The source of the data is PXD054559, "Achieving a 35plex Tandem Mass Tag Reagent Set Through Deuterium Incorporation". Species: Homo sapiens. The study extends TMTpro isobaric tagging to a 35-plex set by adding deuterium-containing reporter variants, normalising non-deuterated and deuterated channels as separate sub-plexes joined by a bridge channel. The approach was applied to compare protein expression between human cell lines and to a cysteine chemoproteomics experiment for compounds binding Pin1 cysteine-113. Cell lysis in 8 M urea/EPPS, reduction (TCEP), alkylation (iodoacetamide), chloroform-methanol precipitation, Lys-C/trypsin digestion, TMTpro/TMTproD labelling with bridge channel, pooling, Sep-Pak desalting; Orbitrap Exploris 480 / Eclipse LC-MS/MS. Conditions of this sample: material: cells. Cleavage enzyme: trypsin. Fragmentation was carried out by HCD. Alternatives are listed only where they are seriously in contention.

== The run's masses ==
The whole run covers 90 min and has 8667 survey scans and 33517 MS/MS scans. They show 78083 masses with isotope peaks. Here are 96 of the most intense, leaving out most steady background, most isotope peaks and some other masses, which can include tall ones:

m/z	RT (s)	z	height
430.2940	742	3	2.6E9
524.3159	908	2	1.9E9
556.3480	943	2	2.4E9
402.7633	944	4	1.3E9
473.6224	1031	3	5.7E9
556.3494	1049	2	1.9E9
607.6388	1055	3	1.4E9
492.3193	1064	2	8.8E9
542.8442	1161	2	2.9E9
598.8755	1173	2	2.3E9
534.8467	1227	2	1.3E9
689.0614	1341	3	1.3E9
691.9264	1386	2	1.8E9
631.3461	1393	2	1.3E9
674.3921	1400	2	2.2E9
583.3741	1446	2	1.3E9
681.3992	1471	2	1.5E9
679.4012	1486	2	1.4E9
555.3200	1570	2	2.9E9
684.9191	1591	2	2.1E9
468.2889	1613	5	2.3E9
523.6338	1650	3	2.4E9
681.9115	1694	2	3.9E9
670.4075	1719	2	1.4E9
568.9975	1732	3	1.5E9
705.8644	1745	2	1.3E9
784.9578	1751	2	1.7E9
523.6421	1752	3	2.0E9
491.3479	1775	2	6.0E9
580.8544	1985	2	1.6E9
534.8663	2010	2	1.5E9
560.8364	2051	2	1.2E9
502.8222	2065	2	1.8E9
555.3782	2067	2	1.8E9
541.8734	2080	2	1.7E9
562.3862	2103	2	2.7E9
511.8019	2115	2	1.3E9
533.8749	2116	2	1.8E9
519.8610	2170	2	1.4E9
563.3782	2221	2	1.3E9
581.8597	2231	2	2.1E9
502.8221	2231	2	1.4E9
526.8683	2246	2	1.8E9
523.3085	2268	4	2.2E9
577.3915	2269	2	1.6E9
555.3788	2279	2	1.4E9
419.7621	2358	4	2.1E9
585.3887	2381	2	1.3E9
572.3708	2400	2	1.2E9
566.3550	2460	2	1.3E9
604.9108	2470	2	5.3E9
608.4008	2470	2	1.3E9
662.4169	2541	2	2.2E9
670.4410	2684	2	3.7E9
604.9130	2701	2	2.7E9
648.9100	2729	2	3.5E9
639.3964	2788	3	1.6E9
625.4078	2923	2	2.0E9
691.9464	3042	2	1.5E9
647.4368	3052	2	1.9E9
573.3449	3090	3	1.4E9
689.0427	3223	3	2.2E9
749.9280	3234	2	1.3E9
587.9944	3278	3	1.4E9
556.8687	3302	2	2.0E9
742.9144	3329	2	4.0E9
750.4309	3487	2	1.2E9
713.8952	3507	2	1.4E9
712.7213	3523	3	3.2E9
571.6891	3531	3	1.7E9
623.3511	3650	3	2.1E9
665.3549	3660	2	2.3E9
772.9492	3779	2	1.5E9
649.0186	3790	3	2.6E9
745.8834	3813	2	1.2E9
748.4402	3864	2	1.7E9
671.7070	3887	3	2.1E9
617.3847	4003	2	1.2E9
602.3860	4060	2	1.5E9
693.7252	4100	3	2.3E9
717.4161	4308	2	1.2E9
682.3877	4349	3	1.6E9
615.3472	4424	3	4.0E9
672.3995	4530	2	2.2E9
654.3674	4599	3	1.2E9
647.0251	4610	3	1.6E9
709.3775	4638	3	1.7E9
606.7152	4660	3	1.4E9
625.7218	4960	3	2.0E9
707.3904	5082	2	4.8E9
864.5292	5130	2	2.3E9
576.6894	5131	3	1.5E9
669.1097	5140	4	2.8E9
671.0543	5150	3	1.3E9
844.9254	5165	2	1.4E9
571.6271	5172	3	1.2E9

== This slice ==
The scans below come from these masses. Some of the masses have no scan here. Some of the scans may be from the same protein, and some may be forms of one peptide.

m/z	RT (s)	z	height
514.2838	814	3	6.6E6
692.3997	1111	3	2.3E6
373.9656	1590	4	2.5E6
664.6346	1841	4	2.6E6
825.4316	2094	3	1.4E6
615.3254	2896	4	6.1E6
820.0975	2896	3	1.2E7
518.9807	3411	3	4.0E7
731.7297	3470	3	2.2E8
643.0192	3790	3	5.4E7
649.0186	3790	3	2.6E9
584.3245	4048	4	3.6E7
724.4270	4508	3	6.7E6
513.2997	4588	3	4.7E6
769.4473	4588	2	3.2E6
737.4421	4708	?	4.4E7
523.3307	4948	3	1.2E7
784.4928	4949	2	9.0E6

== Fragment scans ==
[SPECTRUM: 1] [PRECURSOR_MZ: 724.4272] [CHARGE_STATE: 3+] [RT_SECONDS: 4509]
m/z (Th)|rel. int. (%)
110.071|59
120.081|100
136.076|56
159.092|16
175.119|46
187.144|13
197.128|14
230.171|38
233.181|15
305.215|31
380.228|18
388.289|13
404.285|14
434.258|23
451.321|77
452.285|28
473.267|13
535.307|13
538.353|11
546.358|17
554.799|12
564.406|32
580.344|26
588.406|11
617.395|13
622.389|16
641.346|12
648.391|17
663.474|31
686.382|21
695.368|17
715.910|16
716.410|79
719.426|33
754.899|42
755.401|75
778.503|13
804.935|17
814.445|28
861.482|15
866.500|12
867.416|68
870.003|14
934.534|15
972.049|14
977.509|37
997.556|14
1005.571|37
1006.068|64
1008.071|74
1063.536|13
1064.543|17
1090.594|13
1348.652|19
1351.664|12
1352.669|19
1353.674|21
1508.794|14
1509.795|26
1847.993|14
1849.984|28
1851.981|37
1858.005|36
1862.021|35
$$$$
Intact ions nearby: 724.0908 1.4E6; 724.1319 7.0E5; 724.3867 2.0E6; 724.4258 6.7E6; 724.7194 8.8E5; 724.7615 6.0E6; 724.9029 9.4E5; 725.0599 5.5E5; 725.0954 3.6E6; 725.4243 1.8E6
Suggested sequence: [TMTpro]-ETLAFREELDVLK[TMTpro], confident
Fragment annotation: immonium F 120.081; intact tag 305.215; b1 434.258; y1 451.321; b2 535.307; y2 564.406; b3 648.391; y3 663.474; b4 719.426; b10²⁺ 754.899; b10²⁺ isotope 755.401; y4 778.503; b5 866.500; b6-NH3 1005.571; b10 1508.794

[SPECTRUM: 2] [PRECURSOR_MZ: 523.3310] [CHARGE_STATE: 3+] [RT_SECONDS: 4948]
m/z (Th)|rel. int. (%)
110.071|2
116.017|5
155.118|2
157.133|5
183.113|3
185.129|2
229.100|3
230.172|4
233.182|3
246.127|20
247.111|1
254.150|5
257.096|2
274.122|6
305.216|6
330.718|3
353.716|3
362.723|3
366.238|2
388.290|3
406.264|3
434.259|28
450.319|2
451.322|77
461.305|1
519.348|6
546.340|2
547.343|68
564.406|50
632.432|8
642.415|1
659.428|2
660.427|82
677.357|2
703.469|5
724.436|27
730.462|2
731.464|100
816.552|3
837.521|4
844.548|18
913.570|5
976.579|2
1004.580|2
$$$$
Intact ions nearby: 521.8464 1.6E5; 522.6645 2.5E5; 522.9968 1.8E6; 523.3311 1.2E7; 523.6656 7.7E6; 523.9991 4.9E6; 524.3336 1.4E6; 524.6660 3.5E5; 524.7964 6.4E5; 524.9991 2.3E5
Suggested sequence: [TMTpro]-ELLALC[Carbamidomethyl]LK[TMTpro], confident
Fragment annotation: int LA-CO 157.133; int LA 185.129; int LC[Carbamidomethyl]-CO 246.127; int LC[Carbamidomethyl] 274.122; intact tag 305.216; y3²⁺ 362.723; a1 406.264; b1 434.259; y1 451.322; a2 519.348; b2 547.343; y2 564.406; a3 632.432; b3-H2O 642.415; b3 660.427; a4 703.469; y3 724.436; b4 731.464; a5 816.552; y4 837.521; b5 844.548; a6 976.579; b6 1004.580

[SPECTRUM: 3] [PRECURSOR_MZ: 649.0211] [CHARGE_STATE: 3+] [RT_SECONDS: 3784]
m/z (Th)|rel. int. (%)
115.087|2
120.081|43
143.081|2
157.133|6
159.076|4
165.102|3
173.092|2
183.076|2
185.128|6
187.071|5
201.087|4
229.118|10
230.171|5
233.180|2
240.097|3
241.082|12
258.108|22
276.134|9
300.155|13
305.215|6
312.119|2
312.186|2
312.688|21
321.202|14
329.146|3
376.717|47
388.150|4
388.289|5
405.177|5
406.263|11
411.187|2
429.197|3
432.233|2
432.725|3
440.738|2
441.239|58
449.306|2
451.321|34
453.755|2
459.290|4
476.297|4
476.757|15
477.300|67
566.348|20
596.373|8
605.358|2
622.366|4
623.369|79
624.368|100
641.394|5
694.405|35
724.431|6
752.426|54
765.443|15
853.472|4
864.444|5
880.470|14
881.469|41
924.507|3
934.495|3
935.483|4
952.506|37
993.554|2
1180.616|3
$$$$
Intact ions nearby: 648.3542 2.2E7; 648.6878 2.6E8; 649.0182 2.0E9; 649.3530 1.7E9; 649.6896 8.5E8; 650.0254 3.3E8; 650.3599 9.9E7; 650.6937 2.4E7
Suggested sequence: [TMTpro]-TAFQEALDAAGDK[TMTpro], confident
Fragment annotation: int AA-CO 115.087; immonium F 120.081; int AA 143.081; int AL-CO 157.133; int DA-CO 159.076; int EA-CO 173.092; int EA-H2O 183.076; int AL 185.128; int DA 187.071; int EA 201.087; int LD 229.118; int QE-H2O 240.097; int QE 258.108; int FQ 276.134; int ALD 300.155; intact tag 305.215; y3²⁺ 312.186; int QEA 329.146; int FQE 405.177; b1 406.263; int EALD 429.197; y6²⁺ 440.738; y10³⁺ 441.239; a2 449.306; y1 451.321; b2-H2O 459.290; b2 477.300; y2 566.348; a3 596.373; y3-H2O 605.358; y3 623.369; b3 624.368; y4 694.405; a4 724.431; b4 752.426; y5 765.443; a5 853.472; b5-NH3 864.444; y6 880.470; b5 881.469; a6 924.507; b6-H2O 934.495; b6-NH3 935.483; b6 952.506; y7 993.554; b8 1180.616

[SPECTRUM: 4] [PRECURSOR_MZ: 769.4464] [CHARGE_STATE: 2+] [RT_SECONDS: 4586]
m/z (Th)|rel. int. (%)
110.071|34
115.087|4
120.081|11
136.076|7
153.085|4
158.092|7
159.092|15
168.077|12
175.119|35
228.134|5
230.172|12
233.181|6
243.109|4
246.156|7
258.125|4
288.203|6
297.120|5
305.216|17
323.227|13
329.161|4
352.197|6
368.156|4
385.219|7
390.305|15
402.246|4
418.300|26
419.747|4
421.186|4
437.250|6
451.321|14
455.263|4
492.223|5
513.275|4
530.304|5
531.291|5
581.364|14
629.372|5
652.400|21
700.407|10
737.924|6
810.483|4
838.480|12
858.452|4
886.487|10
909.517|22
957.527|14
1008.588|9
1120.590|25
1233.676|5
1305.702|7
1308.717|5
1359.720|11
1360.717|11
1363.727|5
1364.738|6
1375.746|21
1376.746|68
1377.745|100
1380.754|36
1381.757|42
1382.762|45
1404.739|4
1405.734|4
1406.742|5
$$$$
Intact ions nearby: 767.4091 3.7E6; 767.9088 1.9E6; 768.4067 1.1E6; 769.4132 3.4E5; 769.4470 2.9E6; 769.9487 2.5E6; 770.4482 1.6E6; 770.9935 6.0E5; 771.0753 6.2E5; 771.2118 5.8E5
Suggested sequence: [TMTpro]-LYAWAVQNIR, confident
Fragment annotation: immonium Y 136.076; y1-NH3 158.092; immonium W 159.092; y1 175.119; y2 288.203; intact tag 305.216; int AWA 329.161; y3-NH3 385.219; a1 390.305; y3 402.246; b1 418.300; int YAW 421.186; int VQNI 455.263; int YAWA 492.223; y4-NH3 513.275; y4 530.304; b2 581.364; y5 629.372; b3 652.400; y6 700.407; a4 810.483; b4 838.480; y7 886.487; b5 909.517; y8 957.527; b6 1008.588; y9 1120.590; b8-NH3 1233.676

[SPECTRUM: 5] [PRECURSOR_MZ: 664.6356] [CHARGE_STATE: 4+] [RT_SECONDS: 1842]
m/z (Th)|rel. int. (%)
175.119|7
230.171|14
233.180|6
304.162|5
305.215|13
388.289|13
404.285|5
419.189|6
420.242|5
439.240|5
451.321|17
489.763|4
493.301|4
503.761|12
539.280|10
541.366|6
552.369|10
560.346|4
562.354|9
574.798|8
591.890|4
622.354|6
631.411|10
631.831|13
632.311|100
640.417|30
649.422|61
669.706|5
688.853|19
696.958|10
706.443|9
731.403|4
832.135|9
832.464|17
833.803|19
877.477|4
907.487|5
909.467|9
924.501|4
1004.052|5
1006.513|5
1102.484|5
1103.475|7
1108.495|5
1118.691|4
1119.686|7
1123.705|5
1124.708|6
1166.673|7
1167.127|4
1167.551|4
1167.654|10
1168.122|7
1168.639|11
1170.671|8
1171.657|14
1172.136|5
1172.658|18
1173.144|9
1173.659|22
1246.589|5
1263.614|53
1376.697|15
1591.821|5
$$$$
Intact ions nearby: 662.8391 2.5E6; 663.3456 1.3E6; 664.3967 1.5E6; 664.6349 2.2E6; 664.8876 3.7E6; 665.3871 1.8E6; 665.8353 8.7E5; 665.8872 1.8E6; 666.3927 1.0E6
Suggested sequence: [TMTpro]-RSAEEEAADLPTK[TMTpro]PTK[TMTpro], confident
Fragment annotation: intact tag 305.215; b5²⁺ 439.240; y1 451.321; b6²⁺ 503.761; b7²⁺ 539.280; y4²⁺ 541.366; y2 552.369; b8²⁺ 574.798; y5²⁺ 591.890; y3-H2O 631.411; b9²⁺ 632.311; y6²⁺ 640.417; y3 649.422; b13³⁺ 669.706; b10²⁺ 688.853; y7²⁺ 696.958; b4-NH3 731.403; b5 877.477; b13²⁺ 1004.052; b6 1006.513; b9-NH3 1246.589; b9 1263.614; b10 1376.697

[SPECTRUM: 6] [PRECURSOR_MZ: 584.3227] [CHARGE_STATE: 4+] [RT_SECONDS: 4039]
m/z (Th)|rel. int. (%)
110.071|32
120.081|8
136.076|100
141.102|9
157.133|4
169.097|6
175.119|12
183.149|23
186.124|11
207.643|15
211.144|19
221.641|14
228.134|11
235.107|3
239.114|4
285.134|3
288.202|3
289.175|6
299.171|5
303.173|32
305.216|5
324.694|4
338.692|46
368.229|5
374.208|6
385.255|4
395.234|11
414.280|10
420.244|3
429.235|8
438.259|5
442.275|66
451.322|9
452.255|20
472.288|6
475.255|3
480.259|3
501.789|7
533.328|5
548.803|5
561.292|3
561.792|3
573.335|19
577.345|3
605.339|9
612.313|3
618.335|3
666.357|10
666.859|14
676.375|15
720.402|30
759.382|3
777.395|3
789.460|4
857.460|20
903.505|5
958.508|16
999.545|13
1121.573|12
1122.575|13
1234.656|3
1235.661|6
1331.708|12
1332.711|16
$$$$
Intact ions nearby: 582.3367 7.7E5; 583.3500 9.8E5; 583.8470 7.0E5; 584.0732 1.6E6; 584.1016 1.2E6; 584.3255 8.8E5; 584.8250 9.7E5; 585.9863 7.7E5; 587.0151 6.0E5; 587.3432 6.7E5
Suggested sequence: [TMTpro]-HYALNVPLYTHFTSPIR with an M+1 precursor, confident
Fragment annotation: immonium H 110.071; immonium F 120.081; immonium Y 136.076; y1 175.119; int PL-CO 183.149; int PL 211.144; b1²⁺ 221.641; y4-NH3²⁺ 228.134; int YA 235.107; int TH 239.114; int HF 285.134; y2 288.202; int ALN 299.171; b2²⁺ 303.173; intact tag 305.216; b3²⁺ 338.692; y3-NH3 368.229; int PLY 374.208; y3 385.255; b4²⁺ 395.234; a1 414.280; y7²⁺ 429.235; b1 442.275; b5²⁺ 452.255; y4 472.288; int PLYT 475.255; b6²⁺ 501.789; y9²⁺ 561.292; y9²⁺ isotope 561.792; y5 573.335; a2 577.345; b2 605.339; int PLYTH 612.313; y11²⁺ 666.357; y11²⁺ isotope 666.859; b3 676.375; y6 720.402; int PLYTHF 759.382; b4 789.460; y7 857.460; b5 903.505; y8 958.508; y9 1121.573; y9 isotope 1122.575; y10 1234.656; y10 isotope 1235.661; y11 1331.708; y11 isotope 1332.711

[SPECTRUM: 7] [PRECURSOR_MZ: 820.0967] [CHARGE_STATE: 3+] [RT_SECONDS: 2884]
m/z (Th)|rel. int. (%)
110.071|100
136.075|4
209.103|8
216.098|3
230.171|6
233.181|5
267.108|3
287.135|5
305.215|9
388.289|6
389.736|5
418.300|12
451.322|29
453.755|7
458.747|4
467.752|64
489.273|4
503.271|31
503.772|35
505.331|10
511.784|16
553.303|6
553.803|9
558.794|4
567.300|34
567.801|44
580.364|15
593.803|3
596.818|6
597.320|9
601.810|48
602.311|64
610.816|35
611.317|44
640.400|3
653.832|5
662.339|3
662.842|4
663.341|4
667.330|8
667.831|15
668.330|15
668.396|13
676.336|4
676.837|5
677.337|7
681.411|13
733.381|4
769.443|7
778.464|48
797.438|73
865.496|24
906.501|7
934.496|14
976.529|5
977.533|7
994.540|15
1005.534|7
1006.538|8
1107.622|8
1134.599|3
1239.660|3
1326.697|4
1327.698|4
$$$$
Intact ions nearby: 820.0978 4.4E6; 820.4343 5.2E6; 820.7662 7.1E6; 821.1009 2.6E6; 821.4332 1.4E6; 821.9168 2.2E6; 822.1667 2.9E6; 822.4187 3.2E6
Suggested sequence: [TMTpro]-LSYEHAQSMIESPTEK[TMTpro], confident
Fragment annotation: immonium H 110.071; immonium Y 136.075; int HA 209.103; int QS 216.098; int EH 267.108; int AQS 287.135; intact tag 305.215; y4²⁺ 389.736; b1 418.300; y1 451.322; b5-H2O²⁺ 458.747; b5²⁺ 467.752; b6²⁺ 503.271; b6²⁺ isotope 503.772; b2 505.331; b7²⁺ 567.300; b7²⁺ isotope 567.801; y2 580.364; b8-H2O²⁺ 601.810; b8-H2O²⁺ isotope 602.311; b8²⁺ 610.816; y8-NH3²⁺ 611.317; a3 640.400; b9-H2O²⁺ 667.330; b3 668.396; b9²⁺ 676.336; b9²⁺ isotope 676.837; b9²⁺ 2nd isotope 677.337; y3 681.411; a4 769.443; y4 778.464; b4 797.438; y5 865.496; a5 906.501; b5 934.496; y6-H2O 976.529; a6 977.533; y6 994.540; b6 1005.534; b6 isotope 1006.538; y7 1107.622

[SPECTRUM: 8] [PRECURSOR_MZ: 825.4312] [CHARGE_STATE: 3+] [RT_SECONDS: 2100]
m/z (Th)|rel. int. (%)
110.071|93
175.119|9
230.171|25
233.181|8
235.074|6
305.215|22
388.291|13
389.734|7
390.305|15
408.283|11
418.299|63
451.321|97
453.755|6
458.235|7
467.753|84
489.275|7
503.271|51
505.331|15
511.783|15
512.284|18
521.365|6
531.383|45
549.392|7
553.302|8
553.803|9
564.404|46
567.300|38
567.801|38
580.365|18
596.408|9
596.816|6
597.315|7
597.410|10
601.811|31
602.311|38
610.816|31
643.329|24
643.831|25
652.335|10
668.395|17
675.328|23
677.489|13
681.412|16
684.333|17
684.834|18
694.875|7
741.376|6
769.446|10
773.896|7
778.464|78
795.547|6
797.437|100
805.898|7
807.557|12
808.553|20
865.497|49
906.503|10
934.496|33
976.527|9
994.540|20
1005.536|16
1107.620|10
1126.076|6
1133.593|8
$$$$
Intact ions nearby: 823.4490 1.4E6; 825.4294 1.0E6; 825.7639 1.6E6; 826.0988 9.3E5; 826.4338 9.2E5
Compared with scan 7, the neutral mass is about 16.00 Da heavier. Shared peaks include that scan's y1, y2, y3, y4, y4²⁺, y5, y6 and y7. Moved by the same mass, divided by the ion's charge: that scan's b9²⁺ to 684.333.
Suggested sequence: [TMTpro]-LSYEHAQSM[Oxidation]IESPTEK[TMTpro], confident
Fragment annotation: immonium H 110.071; int SM[Oxidation] 235.074; intact tag 305.215; y4²⁺ 389.734; a1 390.305; b1 418.299; y1 451.321; b5²⁺ 467.753; b6²⁺ 503.271; b2 505.331; b7²⁺ 567.300; b7²⁺ isotope 567.801; y2 580.365; b8-H2O²⁺ 601.811; b8-H2O²⁺ isotope 602.311; b8²⁺ 610.816; b3 668.395; b9-H2O²⁺ 675.328; y3 681.412; b9²⁺ 684.333; b9²⁺ isotope 684.834; a4 769.446; y4 778.464; b4 797.437; y5 865.497; a5 906.503; b5 934.496; y6-H2O 976.527; y6 994.540; b6 1005.536; y7 1107.620; b7 1133.593

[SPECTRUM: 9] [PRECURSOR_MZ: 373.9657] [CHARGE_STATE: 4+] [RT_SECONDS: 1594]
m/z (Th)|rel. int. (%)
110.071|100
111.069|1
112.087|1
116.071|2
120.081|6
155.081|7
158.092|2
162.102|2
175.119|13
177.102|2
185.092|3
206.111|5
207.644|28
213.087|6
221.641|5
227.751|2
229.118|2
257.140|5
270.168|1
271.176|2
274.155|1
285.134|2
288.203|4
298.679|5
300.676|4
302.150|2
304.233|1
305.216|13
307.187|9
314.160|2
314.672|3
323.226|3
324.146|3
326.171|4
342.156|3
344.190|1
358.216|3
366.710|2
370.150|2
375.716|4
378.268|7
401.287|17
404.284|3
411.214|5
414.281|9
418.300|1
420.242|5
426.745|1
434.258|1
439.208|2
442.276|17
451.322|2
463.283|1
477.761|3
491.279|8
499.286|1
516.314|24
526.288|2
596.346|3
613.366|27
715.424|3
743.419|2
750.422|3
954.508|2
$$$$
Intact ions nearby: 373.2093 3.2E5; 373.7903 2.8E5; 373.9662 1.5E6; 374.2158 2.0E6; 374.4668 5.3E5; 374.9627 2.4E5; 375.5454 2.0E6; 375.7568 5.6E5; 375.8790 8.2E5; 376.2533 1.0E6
Suggested sequence: [TMTpro]-HPGFHPDLLR, confident
Fragment annotation: immonium H 110.071; immonium R-NH3 112.087; immonium F 120.081; int PG 155.081; y1-NH3 158.092; y1 175.119; int PD-CO 185.092; int PD 213.087; b1²⁺ 221.641; int DL 229.118; int FH-CO 257.140; b2²⁺ 270.168; y2-NH3 271.176; int FH 285.134; y2 288.203; b3²⁺ 298.679; int PGF 302.150; intact tag 305.216; y5²⁺ 307.187; int PDL 326.171; int GFH 342.156; y6-H2O²⁺ 366.710; y6²⁺ 375.716; y3 401.287; a1 414.281; int PGFH 439.208; b1 442.276; y8²⁺ 477.761; y4-NH3 499.286; y4 516.314; y9²⁺ 526.288; b3 596.346; y5 613.366; a4 715.424; b4 743.419; y6 750.422; y8 954.508

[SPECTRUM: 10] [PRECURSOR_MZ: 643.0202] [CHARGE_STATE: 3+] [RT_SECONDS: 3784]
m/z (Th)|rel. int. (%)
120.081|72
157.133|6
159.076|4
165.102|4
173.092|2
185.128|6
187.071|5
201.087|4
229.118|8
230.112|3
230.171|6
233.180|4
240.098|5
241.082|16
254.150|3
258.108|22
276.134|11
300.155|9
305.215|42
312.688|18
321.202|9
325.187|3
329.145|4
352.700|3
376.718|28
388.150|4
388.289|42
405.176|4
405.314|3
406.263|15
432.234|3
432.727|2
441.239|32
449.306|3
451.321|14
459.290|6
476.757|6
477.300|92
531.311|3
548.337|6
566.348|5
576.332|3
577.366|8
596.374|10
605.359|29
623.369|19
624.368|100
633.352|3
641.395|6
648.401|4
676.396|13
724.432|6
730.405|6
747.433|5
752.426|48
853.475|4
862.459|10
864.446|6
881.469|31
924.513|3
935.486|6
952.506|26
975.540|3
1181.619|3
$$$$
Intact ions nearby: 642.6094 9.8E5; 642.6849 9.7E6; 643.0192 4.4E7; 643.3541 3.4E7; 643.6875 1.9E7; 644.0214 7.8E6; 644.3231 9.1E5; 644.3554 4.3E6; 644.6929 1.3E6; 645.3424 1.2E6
Suggested sequence: not identified

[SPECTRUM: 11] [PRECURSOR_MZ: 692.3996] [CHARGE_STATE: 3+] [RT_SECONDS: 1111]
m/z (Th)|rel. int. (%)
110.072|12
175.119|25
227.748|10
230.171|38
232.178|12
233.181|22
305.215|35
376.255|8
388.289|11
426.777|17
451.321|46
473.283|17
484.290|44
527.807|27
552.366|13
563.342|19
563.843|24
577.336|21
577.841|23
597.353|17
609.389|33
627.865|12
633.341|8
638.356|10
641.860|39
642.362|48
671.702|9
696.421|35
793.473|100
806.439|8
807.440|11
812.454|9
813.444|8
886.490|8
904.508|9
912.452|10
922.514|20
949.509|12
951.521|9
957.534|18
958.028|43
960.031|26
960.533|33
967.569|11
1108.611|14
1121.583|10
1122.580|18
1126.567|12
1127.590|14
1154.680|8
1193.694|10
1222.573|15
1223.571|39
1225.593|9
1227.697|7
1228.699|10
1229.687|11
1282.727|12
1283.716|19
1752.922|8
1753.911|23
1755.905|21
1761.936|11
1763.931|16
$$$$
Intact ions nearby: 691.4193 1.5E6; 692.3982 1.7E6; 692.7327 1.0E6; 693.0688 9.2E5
Suggested sequence: [TMTpro]-K[TMTpro]DDSVEPSGTK[TMTpro], confident
Fragment annotation: intact tag 305.215; b2²⁺ 426.777; y1 451.321; b3²⁺ 484.290; b4²⁺ 527.807; y2 552.366; b5²⁺ 577.336; b5²⁺ isotope 577.841; y3 609.389; b6-NH3²⁺ 633.341; b6²⁺ 641.860; b6²⁺ isotope 642.362; y4 696.421; y5 793.473; y6-H2O 904.508; y6 922.514; b3 967.569; y8 1108.611; b6 1282.727

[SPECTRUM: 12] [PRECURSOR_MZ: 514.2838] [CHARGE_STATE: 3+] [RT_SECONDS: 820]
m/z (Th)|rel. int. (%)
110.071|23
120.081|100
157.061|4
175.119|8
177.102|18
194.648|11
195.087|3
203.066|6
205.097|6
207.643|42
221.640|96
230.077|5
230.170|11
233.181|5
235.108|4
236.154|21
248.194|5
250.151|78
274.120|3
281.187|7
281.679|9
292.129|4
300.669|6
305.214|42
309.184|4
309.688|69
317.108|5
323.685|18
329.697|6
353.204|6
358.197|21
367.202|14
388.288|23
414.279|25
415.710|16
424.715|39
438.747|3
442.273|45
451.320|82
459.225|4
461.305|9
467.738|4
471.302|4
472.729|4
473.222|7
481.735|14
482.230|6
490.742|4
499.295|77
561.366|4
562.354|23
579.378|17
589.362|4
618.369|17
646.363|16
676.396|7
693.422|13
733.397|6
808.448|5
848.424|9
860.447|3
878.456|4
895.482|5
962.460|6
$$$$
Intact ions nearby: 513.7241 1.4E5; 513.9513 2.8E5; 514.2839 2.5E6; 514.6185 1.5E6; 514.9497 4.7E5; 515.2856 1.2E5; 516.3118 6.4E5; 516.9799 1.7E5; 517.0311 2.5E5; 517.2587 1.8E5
Suggested sequence: [TMTpro]-HGFSDNQK[TMTpro], confident
Fragment annotation: immonium H 110.071; immonium F 120.081; int GF-CO 177.102; int SD 203.066; int GF 205.097; b1²⁺ 221.640; int DN 230.077; int FS 235.108; b2²⁺ 250.151; int GFS-H2O 274.120; y2-NH3²⁺ 281.679; int GFS 292.129; intact tag 305.214; int SDN 317.108; b3²⁺ 323.685; b4-H2O²⁺ 358.197; b4²⁺ 367.202; a1 414.279; b5-H2O²⁺ 415.710; b5²⁺ 424.715; b1 442.273; y1 451.320; a2 471.302; b6-H2O²⁺ 472.729; b6-NH3²⁺ 473.222; b6²⁺ 481.735; b2 499.295; y2-H2O 561.366; y2-NH3 562.354; y2 579.378; a3 618.369; b3 646.363; y3-NH3 676.396; y3 693.422; b4 733.397; y4 808.448; b5 848.424; y5-NH3 878.456; y5 895.482; b6 962.460

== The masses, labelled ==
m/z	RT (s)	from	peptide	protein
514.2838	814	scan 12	[TMTpro]-HGFSDNQK[TMTpro]	PCNP
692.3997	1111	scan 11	[TMTpro]-K[TMTpro]DDSVEPSGTK[TMTpro]	HERC2
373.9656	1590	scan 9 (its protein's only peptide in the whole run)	[TMTpro]-HPGFHPDLLR	KLF16 (rests on one peptide)
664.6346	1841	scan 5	[TMTpro]-RSAEEEAADLPTK[TMTpro]PTK[TMTpro]	PCNP
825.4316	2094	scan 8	[TMTpro]-LSYEHAQSM[Oxidation]IESPTEK[TMTpro]	DIS3L2
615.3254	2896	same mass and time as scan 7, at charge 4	[TMTpro]-LSYEHAQSMIESPTEK[TMTpro]	DIS3L2
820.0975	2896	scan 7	[TMTpro]-LSYEHAQSMIESPTEK[TMTpro]	DIS3L2
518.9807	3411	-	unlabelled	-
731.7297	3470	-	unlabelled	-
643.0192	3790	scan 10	unlabelled	-
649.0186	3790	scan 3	[TMTpro]-TAFQEALDAAGDK[TMTpro]	TXN
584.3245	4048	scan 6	[TMTpro]-HYALNVPLYTHFTSPIR with an M+1 precursor	DIS3L2
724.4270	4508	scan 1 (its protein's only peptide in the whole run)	[TMTpro]-ETLAFREELDVLK[TMTpro]	TRAPPC6A (rests on one peptide)
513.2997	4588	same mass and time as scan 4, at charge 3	[TMTpro]-LYAWAVQNIR	HERC2 (or a close relative)
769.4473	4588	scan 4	[TMTpro]-LYAWAVQNIR	HERC2 (or a close relative)
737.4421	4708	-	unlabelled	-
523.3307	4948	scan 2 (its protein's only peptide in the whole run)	[TMTpro]-ELLALC[Carbamidomethyl]LK[TMTpro]	NMD3 (rests on one peptide)
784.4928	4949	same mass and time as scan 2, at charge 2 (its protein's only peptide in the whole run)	[TMTpro]-ELLALC[Carbamidomethyl]LK[TMTpro]	NMD3 (rests on one peptide)

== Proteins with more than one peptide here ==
- Scans 4 and 11: 2 peptides of E3 ubiquitin-protein ligase HERC2 (HERC2, O95714). These scans cover residues 62-72 and 1735-1744 of its 4834 residues. 1 of the peptides could also come from a close relative.
- Scans 5 and 12: 2 peptides of PEST proteolytic signal-containing nuclear protein (PCNP, Q8WW12). These scans cover residues 52-67 and 153-160 of its 178 residues.
- Scans 6, 7 and 8: 2 peptides of DIS3-like exonuclease 2 (DIS3L2, Q8IYB7). These scans cover residues 492-507 and 688-704 of its 885 residues.